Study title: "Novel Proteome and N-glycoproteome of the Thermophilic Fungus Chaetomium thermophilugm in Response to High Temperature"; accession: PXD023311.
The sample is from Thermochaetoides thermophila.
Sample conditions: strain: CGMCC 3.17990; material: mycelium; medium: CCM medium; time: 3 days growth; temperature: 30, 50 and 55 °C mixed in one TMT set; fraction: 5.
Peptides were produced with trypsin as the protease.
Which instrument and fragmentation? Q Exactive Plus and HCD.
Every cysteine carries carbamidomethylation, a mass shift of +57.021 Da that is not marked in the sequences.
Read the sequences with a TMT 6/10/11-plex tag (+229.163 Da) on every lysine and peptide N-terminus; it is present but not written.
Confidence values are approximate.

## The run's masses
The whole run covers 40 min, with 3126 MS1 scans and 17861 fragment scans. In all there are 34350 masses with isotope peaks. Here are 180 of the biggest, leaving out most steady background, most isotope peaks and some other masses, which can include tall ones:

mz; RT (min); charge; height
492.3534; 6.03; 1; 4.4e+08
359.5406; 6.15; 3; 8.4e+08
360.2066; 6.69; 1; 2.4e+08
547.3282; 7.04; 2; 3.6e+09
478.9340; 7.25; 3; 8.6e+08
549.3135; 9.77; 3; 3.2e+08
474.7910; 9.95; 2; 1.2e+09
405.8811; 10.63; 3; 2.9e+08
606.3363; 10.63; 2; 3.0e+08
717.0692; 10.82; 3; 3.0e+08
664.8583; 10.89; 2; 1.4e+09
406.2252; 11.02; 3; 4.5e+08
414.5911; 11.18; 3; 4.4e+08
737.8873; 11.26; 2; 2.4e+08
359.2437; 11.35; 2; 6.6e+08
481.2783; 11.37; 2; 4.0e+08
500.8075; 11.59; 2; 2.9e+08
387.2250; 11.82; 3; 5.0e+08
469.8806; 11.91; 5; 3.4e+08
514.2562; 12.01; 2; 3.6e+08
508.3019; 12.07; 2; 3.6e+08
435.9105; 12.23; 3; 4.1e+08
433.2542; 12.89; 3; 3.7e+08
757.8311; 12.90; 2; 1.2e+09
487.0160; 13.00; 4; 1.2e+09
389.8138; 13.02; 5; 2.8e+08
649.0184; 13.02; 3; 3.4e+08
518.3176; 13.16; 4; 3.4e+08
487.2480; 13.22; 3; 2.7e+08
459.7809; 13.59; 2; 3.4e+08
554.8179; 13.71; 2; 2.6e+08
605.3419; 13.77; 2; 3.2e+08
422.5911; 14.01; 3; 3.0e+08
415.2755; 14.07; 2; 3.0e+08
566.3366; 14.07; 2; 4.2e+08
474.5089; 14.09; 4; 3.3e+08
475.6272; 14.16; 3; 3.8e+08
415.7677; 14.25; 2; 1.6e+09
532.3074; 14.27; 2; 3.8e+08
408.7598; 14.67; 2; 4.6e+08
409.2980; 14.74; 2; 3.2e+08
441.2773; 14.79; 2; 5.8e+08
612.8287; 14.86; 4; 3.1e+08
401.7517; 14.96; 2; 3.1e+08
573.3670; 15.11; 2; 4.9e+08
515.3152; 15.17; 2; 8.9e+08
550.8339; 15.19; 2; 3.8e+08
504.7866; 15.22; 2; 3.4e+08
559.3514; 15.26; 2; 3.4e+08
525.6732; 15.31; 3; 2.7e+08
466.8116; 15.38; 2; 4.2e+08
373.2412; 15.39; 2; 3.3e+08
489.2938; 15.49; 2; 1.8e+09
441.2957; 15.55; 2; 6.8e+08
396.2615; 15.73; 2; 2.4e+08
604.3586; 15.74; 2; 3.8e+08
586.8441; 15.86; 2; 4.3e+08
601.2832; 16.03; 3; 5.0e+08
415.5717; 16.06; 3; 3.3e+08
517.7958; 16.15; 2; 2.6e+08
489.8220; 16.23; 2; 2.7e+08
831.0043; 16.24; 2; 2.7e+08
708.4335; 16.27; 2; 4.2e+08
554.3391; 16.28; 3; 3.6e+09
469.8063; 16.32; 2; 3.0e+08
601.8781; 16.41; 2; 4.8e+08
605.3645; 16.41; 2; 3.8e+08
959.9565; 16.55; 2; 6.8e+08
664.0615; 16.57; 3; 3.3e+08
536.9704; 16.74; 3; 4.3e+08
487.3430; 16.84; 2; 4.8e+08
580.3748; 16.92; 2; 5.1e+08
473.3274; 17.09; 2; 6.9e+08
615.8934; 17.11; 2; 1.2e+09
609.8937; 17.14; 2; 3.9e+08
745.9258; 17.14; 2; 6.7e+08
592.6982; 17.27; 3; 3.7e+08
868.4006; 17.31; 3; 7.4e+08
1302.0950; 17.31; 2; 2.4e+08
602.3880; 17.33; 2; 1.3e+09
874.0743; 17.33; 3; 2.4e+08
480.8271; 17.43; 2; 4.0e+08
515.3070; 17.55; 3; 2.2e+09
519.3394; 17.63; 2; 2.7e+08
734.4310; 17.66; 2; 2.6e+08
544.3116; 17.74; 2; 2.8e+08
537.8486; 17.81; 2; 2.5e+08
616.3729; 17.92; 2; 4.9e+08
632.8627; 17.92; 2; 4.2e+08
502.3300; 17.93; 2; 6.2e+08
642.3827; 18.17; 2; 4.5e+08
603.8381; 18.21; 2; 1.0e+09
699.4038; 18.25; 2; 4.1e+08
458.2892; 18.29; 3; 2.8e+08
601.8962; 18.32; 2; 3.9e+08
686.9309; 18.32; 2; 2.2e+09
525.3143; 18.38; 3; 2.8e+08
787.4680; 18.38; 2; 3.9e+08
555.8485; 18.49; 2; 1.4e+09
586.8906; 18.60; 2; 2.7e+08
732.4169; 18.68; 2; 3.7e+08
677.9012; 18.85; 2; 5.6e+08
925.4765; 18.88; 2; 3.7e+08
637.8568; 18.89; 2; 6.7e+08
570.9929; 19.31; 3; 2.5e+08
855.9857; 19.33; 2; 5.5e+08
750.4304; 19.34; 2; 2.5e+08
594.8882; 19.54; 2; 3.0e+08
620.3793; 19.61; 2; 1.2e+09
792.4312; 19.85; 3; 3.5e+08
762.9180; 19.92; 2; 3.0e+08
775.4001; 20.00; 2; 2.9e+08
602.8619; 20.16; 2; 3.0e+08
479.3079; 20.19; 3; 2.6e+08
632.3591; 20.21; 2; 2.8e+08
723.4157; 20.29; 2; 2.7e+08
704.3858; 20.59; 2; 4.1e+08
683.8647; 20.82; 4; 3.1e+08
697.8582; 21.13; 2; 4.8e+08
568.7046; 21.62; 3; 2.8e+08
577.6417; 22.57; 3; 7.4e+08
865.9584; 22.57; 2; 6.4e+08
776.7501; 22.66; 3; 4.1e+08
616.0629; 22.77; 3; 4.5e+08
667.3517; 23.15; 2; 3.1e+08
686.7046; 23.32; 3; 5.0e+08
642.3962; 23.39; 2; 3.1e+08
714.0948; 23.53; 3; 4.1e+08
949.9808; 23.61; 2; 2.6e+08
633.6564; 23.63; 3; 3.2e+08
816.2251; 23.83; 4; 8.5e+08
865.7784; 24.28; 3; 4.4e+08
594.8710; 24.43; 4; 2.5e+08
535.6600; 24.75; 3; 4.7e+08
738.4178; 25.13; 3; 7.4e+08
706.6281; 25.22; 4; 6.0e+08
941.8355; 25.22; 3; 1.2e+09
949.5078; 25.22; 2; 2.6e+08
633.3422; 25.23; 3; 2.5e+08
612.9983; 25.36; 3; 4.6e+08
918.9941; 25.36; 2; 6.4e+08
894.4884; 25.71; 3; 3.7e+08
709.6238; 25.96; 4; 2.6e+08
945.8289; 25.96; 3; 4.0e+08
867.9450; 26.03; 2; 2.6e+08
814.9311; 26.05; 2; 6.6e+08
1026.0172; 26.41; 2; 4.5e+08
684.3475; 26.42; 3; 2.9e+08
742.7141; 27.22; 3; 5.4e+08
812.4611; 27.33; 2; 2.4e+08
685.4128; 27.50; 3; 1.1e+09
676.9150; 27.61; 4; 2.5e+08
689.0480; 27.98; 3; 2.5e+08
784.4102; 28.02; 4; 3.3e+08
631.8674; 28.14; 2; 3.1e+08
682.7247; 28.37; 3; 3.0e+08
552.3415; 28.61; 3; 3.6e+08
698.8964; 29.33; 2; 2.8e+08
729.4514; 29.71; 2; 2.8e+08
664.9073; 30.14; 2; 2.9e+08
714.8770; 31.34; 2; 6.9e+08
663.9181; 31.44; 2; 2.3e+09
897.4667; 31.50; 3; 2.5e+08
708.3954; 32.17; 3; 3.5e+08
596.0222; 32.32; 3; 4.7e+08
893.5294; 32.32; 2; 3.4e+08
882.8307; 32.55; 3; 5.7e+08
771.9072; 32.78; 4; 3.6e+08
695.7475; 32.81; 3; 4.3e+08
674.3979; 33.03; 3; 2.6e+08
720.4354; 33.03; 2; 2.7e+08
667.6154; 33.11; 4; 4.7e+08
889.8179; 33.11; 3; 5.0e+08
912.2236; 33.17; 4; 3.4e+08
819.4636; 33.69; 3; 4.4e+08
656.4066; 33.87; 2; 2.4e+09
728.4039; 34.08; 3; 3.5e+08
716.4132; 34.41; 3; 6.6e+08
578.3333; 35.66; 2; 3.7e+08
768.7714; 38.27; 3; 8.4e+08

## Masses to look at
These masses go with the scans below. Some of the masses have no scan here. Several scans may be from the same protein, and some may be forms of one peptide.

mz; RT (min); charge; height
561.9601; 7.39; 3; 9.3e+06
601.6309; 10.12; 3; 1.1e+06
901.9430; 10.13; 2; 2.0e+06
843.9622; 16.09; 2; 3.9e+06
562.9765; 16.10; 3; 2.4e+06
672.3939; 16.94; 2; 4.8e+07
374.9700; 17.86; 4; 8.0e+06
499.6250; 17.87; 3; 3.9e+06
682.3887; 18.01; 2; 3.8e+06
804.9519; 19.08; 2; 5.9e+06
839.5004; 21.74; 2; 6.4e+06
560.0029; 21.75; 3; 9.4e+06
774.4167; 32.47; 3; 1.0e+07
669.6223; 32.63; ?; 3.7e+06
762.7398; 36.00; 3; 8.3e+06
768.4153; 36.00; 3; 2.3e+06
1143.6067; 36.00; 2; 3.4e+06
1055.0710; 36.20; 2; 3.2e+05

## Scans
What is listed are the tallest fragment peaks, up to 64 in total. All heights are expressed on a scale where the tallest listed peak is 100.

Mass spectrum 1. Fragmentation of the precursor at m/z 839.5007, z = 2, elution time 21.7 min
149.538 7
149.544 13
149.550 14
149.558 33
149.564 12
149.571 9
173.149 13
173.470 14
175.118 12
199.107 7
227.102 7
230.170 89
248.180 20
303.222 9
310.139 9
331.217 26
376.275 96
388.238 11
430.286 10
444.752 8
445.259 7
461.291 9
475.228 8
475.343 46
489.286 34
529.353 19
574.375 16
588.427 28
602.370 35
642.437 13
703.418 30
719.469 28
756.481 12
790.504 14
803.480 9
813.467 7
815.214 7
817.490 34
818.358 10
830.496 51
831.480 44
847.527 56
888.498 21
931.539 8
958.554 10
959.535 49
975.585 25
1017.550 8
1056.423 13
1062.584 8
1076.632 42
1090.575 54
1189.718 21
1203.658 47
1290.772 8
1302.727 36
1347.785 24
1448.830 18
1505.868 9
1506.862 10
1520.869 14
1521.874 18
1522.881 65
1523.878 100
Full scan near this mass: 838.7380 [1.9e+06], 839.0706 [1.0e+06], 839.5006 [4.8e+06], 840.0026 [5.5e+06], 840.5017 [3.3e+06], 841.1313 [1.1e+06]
Plausible peptides:
* TGTLTQGAMIVK (prob. 99%)
Peak labels: 376.275 [y1], 475.343 [y2], 588.427 [y3], 719.469 [y4], 790.504 [y5], 847.527 [y6], 975.585 [y7], 1076.632 [y8], 1189.718 [y9], 1290.772 [y10], 1347.785 [y11], 331.217 [b1], 388.238 [b2], 489.286 [b3], 602.370 [b4], 703.418 [b5], 831.480 [b6], 888.498 [b7], 959.535 [b8], 1090.575 [b9], 1203.658 [b10], 1302.727 [b11], 958.554 [y7-NH3], 813.467 [b6-H2O], 303.222 [a1], 461.291 [a3], 574.375 [a4], 803.480 [a6], 931.539 [a8], 1062.584 [a9], 830.496 [p-H2O++], 230.170 [intact tag]

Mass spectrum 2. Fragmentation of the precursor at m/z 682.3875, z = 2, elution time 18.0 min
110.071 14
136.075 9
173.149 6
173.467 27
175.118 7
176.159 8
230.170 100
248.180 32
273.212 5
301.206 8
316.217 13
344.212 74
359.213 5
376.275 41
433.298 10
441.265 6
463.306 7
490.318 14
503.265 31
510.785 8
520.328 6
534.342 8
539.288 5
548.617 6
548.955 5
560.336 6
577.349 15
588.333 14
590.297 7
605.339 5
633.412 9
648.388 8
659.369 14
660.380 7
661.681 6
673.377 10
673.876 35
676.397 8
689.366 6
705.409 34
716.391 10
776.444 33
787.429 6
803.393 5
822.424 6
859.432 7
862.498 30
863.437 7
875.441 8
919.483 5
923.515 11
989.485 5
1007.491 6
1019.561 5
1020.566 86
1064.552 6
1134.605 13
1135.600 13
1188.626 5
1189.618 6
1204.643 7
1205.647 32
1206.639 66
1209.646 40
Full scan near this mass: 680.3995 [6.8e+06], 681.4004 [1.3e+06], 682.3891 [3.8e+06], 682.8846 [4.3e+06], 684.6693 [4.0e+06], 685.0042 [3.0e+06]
Plausible peptides:
* NPFAGAGSGK (prob. 99%)
Peak labels: 376.275 [y1], 433.298 [y2], 520.328 [y3], 577.349 [y4], 648.388 [y5], 705.409 [y6], 776.444 [y7], 923.515 [y8], 1020.566 [y9], 510.785 [y9++], 344.212 [b1], 441.265 [b2], 588.333 [b3], 659.369 [b4], 716.391 [b5], 787.429 [b6], 316.217 [a1], 560.336 [a3], 673.377 [p-H2O++], 673.876 [p-NH3++], 230.170 [intact tag]

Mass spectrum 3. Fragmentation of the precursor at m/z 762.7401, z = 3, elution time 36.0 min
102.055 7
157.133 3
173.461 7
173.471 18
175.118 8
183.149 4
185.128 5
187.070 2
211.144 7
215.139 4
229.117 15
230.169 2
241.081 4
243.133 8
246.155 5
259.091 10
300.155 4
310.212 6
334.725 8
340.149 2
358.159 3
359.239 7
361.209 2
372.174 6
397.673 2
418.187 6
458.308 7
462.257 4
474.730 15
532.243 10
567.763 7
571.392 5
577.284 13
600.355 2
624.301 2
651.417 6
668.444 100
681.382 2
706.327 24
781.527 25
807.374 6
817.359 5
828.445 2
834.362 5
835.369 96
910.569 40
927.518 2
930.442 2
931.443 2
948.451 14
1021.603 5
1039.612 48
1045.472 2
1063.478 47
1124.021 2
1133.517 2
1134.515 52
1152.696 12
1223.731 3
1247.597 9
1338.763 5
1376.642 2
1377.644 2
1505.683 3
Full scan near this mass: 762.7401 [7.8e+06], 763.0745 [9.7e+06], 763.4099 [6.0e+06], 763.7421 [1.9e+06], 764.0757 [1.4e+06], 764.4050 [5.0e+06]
Plausible peptides:
* MTDEEIDALEELPLVIAR (prob. 99%)
Peak labels: 175.118 [y1], 246.155 [y2], 359.239 [y3], 458.308 [y4], 571.392 [y5], 668.444 [y6], 334.725 [y6++], 781.527 [y7], 910.569 [y8], 1039.612 [y9], 1152.696 [y10], 1223.731 [y11], 1338.763 [y12], 361.209 [b1], 462.257 [b2], 577.284 [b3], 706.327 [b4], 835.369 [b5], 948.451 [b6], 1063.478 [b7], 1134.515 [b8], 1247.597 [b9], 1376.642 [b10], 1505.683 [b11], 651.417 [y6-NH3], 1021.603 [y9-H2O], 817.359 [b5-H2O], 930.442 [b6-H2O], 1045.472 [b7-H2O], 807.374 [a5], 157.133 [int(AL-CO)], 183.149 [int(LP-CO)], 185.128 [int(AL)], 187.070 [int(DA)], 211.144 [int(LP)], 215.139 [int(EI-CO)], 229.117 [int(ID)], 241.081 [int(EE-H2O)], 243.133 [int(EI)], 259.091 [int(EE)], 300.155 [int(IDA)], 310.212 [int(PLV)], 340.149 [int(EID-H2O)], 358.159 [int(EID)], 372.174 [int(EEI)], 102.055 [immonium E], 230.169 [intact tag], 931.443 [b6-H2O iso1], 1377.644 [b10 iso1]

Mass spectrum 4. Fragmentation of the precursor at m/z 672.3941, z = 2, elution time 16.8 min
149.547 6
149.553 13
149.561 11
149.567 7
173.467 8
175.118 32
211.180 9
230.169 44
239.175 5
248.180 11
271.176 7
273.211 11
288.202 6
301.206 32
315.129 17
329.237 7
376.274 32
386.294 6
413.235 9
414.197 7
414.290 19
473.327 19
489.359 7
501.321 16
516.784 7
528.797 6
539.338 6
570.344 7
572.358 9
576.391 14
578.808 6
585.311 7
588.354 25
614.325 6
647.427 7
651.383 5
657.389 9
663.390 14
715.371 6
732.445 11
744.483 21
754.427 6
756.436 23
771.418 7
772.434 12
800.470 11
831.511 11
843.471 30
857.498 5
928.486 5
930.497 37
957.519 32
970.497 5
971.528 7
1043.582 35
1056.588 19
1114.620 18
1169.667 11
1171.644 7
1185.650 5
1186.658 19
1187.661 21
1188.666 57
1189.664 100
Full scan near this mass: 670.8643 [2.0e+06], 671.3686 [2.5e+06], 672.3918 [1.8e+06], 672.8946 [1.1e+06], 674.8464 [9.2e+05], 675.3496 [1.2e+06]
Plausible peptides:
* ALSSPSANVLR (prob. 99%)
Peak labels: 175.118 [y1], 288.202 [y2], 756.436 [y7], 930.497 [y9], 1043.582 [y10], 301.206 [b1], 414.290 [b2], 501.321 [b3], 588.354 [b4], 772.434 [b6], 843.471 [b7], 957.519 [b8], 1056.588 [b9], 1169.667 [b10], 271.176 [y2-NH3], 413.235 [y8-H2O++], 570.344 [b4-H2O], 754.427 [b6-H2O], 273.211 [a1], 386.294 [a2], 473.327 [a3], 663.390 [p-H2O++], 230.169 [intact tag]

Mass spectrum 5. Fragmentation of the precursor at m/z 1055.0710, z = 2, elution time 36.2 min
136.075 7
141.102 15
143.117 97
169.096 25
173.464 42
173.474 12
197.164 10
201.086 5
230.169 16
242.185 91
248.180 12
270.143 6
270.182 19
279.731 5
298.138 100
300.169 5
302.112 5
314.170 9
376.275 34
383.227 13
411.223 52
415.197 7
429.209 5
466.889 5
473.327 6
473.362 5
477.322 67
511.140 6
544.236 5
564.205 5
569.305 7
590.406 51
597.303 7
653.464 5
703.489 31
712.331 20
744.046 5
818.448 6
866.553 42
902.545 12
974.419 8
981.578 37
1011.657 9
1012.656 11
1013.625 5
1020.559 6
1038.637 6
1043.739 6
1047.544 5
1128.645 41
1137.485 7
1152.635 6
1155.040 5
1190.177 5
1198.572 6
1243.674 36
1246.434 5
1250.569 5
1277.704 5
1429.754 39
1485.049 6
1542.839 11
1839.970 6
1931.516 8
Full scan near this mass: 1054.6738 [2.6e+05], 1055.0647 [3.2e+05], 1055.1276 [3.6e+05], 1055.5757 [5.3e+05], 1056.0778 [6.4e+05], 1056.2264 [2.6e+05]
Plausible peptides: unknown

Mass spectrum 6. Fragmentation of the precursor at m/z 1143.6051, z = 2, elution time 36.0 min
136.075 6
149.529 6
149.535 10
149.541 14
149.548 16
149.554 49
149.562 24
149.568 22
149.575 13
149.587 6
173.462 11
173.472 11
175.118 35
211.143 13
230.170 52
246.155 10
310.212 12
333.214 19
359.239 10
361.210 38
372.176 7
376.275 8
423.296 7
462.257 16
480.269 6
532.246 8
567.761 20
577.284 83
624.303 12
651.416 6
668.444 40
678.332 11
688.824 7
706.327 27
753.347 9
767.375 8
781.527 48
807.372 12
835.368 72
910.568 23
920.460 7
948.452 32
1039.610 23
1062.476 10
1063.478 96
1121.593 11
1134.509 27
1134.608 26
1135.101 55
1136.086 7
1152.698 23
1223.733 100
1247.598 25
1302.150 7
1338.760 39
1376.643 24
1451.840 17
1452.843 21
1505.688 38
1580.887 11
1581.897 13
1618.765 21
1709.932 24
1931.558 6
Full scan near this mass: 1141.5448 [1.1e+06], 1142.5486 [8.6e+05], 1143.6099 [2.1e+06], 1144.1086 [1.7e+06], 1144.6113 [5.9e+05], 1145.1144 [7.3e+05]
The same neutral mass as scan 3, in a different charge state and at about the same time. Recurring here: that scan's y3, y6, y7, y8, y9, y10, y11 and y12.
Plausible peptides:
* MTDEEIDALEELPLVIAR (prob. 99%)
Peak labels: 175.118 [y1], 246.155 [y2], 359.239 [y3], 668.444 [y6], 781.527 [y7], 910.568 [y8], 1039.610 [y9], 1152.698 [y10], 1223.733 [y11], 1338.760 [y12], 1451.840 [y13], 1580.887 [y14], 1709.932 [y15], 361.210 [b1], 462.257 [b2], 577.284 [b3], 706.327 [b4], 835.368 [b5], 948.452 [b6], 1063.478 [b7], 1134.509 [b8], 1247.598 [b9], 1376.643 [b10], 1505.688 [b11], 1618.765 [b12], 651.416 [y6-NH3], 333.214 [a1], 678.332 [a4], 807.372 [a5], 920.460 [a6], 1134.608 [p-H2O++], 1135.101 [p-NH3++], 211.143 [int(LP)], 310.212 [int(PLV)], 372.176 [int(EEI)], 423.296 [int(LPLV)], 230.170 [intact tag], 1452.843 [y13 iso1], 1581.897 [y14 iso1]

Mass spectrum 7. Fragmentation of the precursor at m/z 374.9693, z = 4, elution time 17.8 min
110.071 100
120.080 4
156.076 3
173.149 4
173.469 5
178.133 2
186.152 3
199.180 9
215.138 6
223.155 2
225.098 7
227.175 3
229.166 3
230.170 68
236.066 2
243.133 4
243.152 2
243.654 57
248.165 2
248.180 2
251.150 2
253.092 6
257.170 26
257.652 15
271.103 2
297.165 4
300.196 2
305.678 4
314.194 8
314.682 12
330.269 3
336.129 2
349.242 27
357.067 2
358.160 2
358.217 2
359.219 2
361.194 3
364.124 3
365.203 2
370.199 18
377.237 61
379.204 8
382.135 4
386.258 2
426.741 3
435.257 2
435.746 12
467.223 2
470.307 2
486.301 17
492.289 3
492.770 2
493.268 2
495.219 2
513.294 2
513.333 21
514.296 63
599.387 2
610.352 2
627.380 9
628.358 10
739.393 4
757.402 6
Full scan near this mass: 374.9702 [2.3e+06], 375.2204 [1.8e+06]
Plausible peptides:
* FHLLEDHK (prob. 99%)
Peak labels: 513.333 [y2], 257.170 [y2++], 628.358 [y3], 314.682 [y3++], 757.402 [y4], 379.204 [y4++], 435.746 [y5++], 492.289 [y6++], 377.237 [b1], 514.296 [b2], 257.652 [b2++], 627.380 [b3], 314.194 [b3++], 435.257 [b5++], 492.770 [b6++], 610.352 [y3-H2O], 305.678 [y3-H2O++], 739.393 [y4-H2O], 370.199 [y4-H2O++], 426.741 [y5-H2O++], 349.242 [a1], 486.301 [a2], 599.387 [a3], 199.180 [int(LL-CO)], 215.138 [int(LE-CO)], 223.155 [int(HL-CO)], 225.098 [int(DH-CO)], 227.175 [int(LL)], 243.133 [int(LE)], 251.150 [int(HL)], 253.092 [int(DH)], 358.160 [int(LED)], 364.124 [int(EDH-H2O)], 382.135 [int(EDH)], 495.219 [int(LEDH)], 110.071 [immonium H], 120.080 [immonium F], 230.170 [intact tag], 493.268 [b6++ iso1]

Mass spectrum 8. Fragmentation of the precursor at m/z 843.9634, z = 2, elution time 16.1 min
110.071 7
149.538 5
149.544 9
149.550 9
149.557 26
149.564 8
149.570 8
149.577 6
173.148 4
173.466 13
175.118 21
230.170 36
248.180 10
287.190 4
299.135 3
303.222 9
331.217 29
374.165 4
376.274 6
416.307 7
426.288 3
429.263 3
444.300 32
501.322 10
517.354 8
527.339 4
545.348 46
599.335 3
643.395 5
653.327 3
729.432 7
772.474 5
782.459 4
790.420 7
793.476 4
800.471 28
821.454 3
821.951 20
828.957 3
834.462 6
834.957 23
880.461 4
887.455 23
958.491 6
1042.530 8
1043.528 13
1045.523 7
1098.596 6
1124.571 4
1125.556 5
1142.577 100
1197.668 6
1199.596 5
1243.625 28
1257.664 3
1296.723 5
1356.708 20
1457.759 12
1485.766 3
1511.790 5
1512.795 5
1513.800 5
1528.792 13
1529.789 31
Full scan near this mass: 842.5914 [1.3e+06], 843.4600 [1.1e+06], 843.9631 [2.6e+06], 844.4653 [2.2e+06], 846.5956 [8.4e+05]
Plausible peptides:
* TLTPSAPSNVVSER (prob. 99%)
Peak labels: 175.118 [y1], 887.455 [y8], 958.491 [y9], 1045.523 [y10], 1142.577 [y11], 1243.625 [y12], 1356.708 [y13], 331.217 [b1], 444.300 [b2], 545.348 [b3], 729.432 [b5], 800.471 [b6], 1098.596 [b9], 1197.668 [b10], 1296.723 [b11], 1512.795 [b13], 374.165 [y3-NH3], 1124.571 [y11-H2O], 1125.556 [y11-NH3], 426.288 [b2-H2O], 527.339 [b3-H2O], 782.459 [b6-H2O], 303.222 [a1], 416.307 [a2], 517.354 [a3], 772.474 [a6], 834.957 [p-H2O++], 299.135 [int(PSN)], 230.170 [intact tag], 1513.800 [b13 iso1]

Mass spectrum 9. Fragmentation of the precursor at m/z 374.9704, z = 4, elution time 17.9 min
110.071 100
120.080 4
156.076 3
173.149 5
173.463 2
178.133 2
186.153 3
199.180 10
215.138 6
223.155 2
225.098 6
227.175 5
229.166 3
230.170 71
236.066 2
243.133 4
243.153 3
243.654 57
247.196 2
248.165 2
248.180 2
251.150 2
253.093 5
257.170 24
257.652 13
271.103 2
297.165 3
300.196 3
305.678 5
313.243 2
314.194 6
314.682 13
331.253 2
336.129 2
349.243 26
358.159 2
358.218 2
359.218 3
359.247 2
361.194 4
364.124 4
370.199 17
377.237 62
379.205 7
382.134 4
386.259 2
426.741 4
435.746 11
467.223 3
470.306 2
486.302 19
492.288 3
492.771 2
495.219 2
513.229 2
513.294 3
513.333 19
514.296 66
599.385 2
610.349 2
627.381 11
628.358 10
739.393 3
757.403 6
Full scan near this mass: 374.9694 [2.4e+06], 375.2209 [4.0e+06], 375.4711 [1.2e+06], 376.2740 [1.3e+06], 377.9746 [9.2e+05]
Same precursor as scan 7 and at about the same time. Recurring here: that scan's y2, y2++, y3, y3++, y4, y4++, y5++ and y6++.
Plausible peptides:
* FHLLEDHK (prob. 99%)
Peak labels: 513.333 [y2], 257.170 [y2++], 628.358 [y3], 314.682 [y3++], 757.403 [y4], 379.205 [y4++], 435.746 [y5++], 492.288 [y6++], 377.237 [b1], 514.296 [b2], 257.652 [b2++], 627.381 [b3], 314.194 [b3++], 492.771 [b6++], 359.247 [y1-NH3], 610.349 [y3-H2O], 305.678 [y3-H2O++], 739.393 [y4-H2O], 370.199 [y4-H2O++], 426.741 [y5-H2O++], 349.243 [a1], 486.302 [a2], 599.385 [a3], 199.180 [int(LL-CO)], 215.138 [int(LE-CO)], 223.155 [int(HL-CO)], 225.098 [int(DH-CO)], 227.175 [int(LL)], 243.133 [int(LE)], 251.150 [int(HL)], 253.093 [int(DH)], 358.159 [int(LED)], 364.124 [int(EDH-H2O)], 382.134 [int(EDH)], 495.219 [int(LEDH)], 110.071 [immonium H], 120.080 [immonium F], 230.170 [intact tag]

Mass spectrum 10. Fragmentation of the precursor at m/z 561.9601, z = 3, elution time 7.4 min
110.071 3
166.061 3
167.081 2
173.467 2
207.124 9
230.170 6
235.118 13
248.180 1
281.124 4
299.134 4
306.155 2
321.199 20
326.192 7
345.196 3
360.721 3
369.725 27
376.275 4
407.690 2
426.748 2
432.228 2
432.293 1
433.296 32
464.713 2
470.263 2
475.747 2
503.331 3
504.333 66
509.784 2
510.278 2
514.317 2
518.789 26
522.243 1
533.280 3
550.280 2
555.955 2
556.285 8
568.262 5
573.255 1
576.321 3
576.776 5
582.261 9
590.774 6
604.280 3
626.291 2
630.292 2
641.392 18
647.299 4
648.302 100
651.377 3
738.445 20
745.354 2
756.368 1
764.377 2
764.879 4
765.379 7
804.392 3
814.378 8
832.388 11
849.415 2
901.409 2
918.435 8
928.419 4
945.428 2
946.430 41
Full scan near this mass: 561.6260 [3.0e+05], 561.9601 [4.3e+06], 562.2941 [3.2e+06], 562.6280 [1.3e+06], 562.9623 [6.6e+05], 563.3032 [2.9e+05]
Plausible peptides:
* DSTDPSNPHAGK (prob. 99%)
Peak labels: 376.275 [y1], 433.296 [y2], 504.333 [y3], 641.392 [y4], 321.199 [y4++], 738.445 [y5], 369.725 [y5++], 426.748 [y6++], 470.263 [y7++], 518.789 [y8++], 345.196 [b1], 432.228 [b2], 533.280 [b3], 648.302 [b4], 745.354 [b5], 832.388 [b6], 946.430 [b7], 590.774 [b9++], 626.291 [b10++], 509.784 [y8-H2O++], 510.278 [y8-NH3++], 630.292 [b4-H2O], 814.378 [b6-H2O], 928.419 [b7-H2O], 582.261 [b9-NH3++], 804.392 [a6], 918.435 [a7], 555.955 [p-H2O+++], 556.285 [p-NH3+++], 207.124 [int(PH-CO)], 235.118 [int(PH)], 281.124 [int(PSN-H2O)], 299.134 [int(PSN)], 306.155 [int(PHA)], 604.280 [int(PSNPHA)], 110.071 [immonium H], 230.170 [intact tag]

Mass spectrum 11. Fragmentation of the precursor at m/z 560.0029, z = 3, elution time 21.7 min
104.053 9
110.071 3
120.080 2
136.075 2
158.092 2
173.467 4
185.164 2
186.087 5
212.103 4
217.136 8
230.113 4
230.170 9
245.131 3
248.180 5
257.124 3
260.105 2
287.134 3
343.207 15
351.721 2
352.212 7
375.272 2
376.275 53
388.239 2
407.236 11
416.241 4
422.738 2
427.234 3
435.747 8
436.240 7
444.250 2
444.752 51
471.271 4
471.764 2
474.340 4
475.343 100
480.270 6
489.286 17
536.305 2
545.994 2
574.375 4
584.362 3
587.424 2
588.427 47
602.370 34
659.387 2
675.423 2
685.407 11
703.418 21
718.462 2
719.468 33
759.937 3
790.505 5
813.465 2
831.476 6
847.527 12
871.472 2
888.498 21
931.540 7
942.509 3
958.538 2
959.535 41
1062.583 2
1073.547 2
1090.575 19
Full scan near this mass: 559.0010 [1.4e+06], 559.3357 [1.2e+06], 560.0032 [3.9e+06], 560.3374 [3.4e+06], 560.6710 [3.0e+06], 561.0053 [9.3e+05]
Same neutral mass as scan 1, in a different charge state and at about the same time. Recurring here: that scan's b8, b9, y1, y2, y3, y4, y5 and y6.
Plausible peptides:
* TGTLTQGAMIVK (prob. 99%)
Peak labels: 376.275 [y1], 475.343 [y2], 588.427 [y3], 719.468 [y4], 790.505 [y5], 847.527 [y6], 388.239 [b2], 489.286 [b3], 602.370 [b4], 703.418 [b5], 831.476 [b6], 888.498 [b7], 959.535 [b8], 1090.575 [b9], 351.721 [y4-NH3++], 471.271 [b3-H2O], 584.362 [b4-H2O], 685.407 [b5-H2O], 813.465 [b6-H2O], 871.472 [b7-NH3], 942.509 [b8-NH3], 1073.547 [b9-NH3], 574.375 [a4], 675.423 [a5], 931.540 [a8], 1062.583 [a9], 158.092 [int(QG-CO)], 186.087 [int(QG)], 212.103 [int(TQ-H2O)], 217.136 [int(MI-CO)], 230.113 [int(TQ)], 245.131 [int(MI)], 257.124 [int(QGA)], 260.105 [int(GAM)], 287.134 [int(TQG)], 104.053 [immonium M], 230.170 [intact tag]

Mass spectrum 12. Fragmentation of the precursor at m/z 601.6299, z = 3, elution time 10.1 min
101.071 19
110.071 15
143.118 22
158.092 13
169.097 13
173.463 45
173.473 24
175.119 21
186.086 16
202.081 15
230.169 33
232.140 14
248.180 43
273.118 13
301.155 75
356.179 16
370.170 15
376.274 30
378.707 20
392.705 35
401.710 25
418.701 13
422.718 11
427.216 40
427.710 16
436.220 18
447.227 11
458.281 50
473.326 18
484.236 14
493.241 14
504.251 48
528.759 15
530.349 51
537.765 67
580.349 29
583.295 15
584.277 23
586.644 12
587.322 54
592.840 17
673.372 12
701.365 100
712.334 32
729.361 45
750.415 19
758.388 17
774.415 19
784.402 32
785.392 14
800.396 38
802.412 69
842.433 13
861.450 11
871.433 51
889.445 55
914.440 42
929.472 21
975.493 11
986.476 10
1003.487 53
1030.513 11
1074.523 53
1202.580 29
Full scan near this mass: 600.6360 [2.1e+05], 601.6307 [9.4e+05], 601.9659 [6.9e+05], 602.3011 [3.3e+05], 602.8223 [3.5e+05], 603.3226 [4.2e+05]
Plausible peptides:
* LDENTSNAQPGSQGR (prob. 99%)
Peak labels: 175.119 [y1], 232.140 [y2], 447.227 [y4], 504.251 [y5], 301.155 [y6++], 729.361 [y7], 800.396 [y8], 914.440 [y9], 458.281 [b2], 587.322 [b3], 701.365 [b4], 802.412 [b5], 889.445 [b6], 1003.487 [b7], 1074.523 [b8], 1202.580 [b9], 158.092 [y1-NH3], 583.295 [y6-H2O], 584.277 [y6-NH3], 712.334 [y7-NH3], 356.179 [y7-H2O++], 784.402 [b5-H2O], 785.392 [b5-NH3], 871.433 [b6-H2O], 673.372 [a4], 774.415 [a5], 861.450 [a6], 975.493 [a7], 186.086 [int(NA)], 202.081 [int(SN)], 273.118 [int(SNA)], 370.170 [int(QPGS)], 101.071 [immonium Q], 230.169 [intact tag]

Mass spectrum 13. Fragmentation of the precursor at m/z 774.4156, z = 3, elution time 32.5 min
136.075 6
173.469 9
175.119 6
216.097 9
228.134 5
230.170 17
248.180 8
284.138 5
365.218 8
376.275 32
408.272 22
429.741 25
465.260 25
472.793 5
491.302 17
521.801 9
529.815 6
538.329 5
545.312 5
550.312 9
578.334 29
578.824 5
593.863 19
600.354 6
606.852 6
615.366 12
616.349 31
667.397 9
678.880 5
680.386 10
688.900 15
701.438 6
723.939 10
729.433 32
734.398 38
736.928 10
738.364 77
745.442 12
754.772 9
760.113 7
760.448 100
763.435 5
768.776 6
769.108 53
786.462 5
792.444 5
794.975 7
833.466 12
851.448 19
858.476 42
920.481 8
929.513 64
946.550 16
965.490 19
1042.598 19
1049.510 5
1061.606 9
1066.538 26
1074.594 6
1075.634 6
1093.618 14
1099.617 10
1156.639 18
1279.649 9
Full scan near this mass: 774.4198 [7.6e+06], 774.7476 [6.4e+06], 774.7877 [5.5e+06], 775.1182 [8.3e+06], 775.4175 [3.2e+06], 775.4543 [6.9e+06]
Plausible peptides:
* DLSALEALGGVTNICSDK (prob. 99%)
Peak labels: 376.275 [y1], 491.302 [y2], 578.334 [y3], 738.364 [y4], 851.448 [y5], 965.490 [y6], 1066.538 [y7], 1279.649 [y10], 545.312 [b3], 616.349 [b4], 729.433 [b5], 858.476 [b6], 929.513 [b7], 1042.598 [b8], 1099.617 [b9], 1156.639 [b10], 1049.510 [y7-NH3], 701.438 [a5], 216.097 [int(TN)], 228.134 [int(NI)], 230.170 [intact tag]

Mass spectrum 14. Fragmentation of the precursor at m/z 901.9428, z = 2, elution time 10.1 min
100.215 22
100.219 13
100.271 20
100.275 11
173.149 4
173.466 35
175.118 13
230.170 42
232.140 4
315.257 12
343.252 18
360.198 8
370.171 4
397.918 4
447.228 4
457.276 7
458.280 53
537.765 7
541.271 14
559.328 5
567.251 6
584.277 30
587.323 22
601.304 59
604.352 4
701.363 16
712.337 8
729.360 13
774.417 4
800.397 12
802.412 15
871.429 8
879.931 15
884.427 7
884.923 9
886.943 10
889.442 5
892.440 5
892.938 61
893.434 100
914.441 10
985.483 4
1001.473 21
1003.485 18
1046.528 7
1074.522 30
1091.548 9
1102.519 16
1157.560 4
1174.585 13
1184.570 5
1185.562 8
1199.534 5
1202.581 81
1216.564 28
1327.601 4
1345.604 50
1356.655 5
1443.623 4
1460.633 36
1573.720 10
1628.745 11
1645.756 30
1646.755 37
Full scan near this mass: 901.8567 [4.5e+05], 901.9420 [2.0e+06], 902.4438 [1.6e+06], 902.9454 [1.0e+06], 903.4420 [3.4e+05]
The same neutral mass as scan 12, at another charge and at about the same time. The peaks in common include that scan's b8, b9, y1, y2, y4, y7, y8 and y9.
Plausible peptides:
* LDENTSNAQPGSQGR (prob. 99%)
Peak labels: 175.118 [y1], 232.140 [y2], 360.198 [y3], 447.228 [y4], 601.304 [y6], 729.360 [y7], 800.397 [y8], 914.441 [y9], 1001.473 [y10], 1102.519 [y11], 1216.564 [y12], 1345.604 [y13], 1460.633 [y14], 343.252 [b1], 458.280 [b2], 587.323 [b3], 701.363 [b4], 802.412 [b5], 889.442 [b6], 1003.485 [b7], 1074.522 [b8], 1202.581 [b9], 1356.655 [b11], 584.277 [y6-NH3], 712.337 [y7-NH3], 1199.534 [y12-NH3], 1327.601 [y13-H2O], 871.429 [b6-H2O], 985.483 [b7-H2O], 1184.570 [b9-H2O], 1185.562 [b9-NH3], 315.257 [a1], 559.328 [a3], 774.417 [a5], 1046.528 [a8], 1174.585 [a9], 892.938 [p-H2O++], 893.434 [p-NH3++], 370.171 [int(QPGS)], 230.170 [intact tag]

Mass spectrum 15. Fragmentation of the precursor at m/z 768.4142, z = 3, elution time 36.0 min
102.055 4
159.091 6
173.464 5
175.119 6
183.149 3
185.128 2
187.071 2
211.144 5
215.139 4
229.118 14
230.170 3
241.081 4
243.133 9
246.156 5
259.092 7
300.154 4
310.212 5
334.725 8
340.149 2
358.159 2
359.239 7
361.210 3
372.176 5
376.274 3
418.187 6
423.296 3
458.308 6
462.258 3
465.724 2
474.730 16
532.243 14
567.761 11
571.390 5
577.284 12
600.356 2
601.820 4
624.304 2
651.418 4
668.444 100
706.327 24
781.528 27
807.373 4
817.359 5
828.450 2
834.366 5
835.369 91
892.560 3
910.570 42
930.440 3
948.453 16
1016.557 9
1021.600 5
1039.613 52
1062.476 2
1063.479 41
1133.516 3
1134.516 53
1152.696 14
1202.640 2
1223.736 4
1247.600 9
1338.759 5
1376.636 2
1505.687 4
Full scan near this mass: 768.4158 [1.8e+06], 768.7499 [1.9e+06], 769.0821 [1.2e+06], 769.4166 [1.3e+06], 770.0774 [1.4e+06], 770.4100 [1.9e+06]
Plausible peptides:
* MTDEEIDALEELP(ox)LVIAR as its M+1 isotope (prob. 90%)
Peak labels: 175.119 [y1], 246.156 [y2], 359.239 [y3], 458.308 [y4], 571.390 [y5], 361.210 [b1], 462.258 [b2], 577.284 [b3], 706.327 [b4], 835.369 [b5], 948.453 [b6], 1063.479 [b7], 1134.516 [b8], 1247.600 [b9], 1376.636 [b10], 1505.687 [b11], 817.359 [b5-H2O], 930.440 [b6-H2O], 807.373 [a5], 300.154 [int(IDA)], 340.149 [int(EID-H2O)], 358.159 [int(EID)], 372.176 [int(EEI)], 102.055 [immonium E], 230.170 [intact tag]

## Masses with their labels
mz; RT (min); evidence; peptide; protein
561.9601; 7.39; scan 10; DSTDPSNPHAGK; P-type Na(+) transporter (G0S451)
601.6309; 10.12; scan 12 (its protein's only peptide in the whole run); LDENTSNAQPGSQGR; Dedicator of cytokinesis protein 1 (G0S212) (rests on one peptide)
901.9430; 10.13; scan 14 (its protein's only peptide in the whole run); LDENTSNAQPGSQGR; Dedicator of cytokinesis protein 1 (G0S212) (rests on one peptide)
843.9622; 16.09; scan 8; TLTPSAPSNVVSER; Uncharacterized protein (G0SDL9)
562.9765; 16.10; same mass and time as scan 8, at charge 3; TLTPSAPSNVVSER; Uncharacterized protein (G0SDL9)
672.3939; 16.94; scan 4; ALSSPSANVLR; P-type Na(+) transporter (G0S451)
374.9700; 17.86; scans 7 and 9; FHLLEDHK; P-type Na(+) transporter (G0S451)
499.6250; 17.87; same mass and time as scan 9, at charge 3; FHLLEDHK; P-type Na(+) transporter (G0S451)
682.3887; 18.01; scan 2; NPFAGAGSGK; Uncharacterized protein (G0SDL9)
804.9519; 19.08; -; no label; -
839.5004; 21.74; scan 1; TGTLTQGAMIVK; P-type Na(+) transporter (G0S451)
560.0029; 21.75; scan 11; TGTLTQGAMIVK; P-type Na(+) transporter (G0S451)
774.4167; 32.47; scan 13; DLSALEALGGVTNICSDK; P-type Na(+) transporter (G0S451)
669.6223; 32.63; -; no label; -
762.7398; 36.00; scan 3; MTDEEIDALEELPLVIAR; P-type Na(+) transporter (G0S451)
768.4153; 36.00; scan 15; MTDEEIDALEELP(ox)LVIAR as its M+1 isotope; P-type Na(+) transporter (G0S451)
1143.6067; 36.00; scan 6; MTDEEIDALEELPLVIAR; P-type Na(+) transporter (G0S451)
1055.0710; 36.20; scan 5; no label; -

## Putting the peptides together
- Scans 1, 3, 4, 6, 7, 9, 10, 11, 13 and 15: 6 peptides of P-type Na(+) transporter (CTHT_0030720, G0S451, Chaetomium thermophilum). These scans cover residues 116-126, 362-391, 405-416, 739-756 and 1078-1085 of its 1158 residues.
- Scans 2 and 8: 2 peptides of Uncharacterized protein (CTHT_0052250, G0SDL9, Chaetomium thermophilum). These scans cover residues 275-288 and 612-621 of its 679 residues.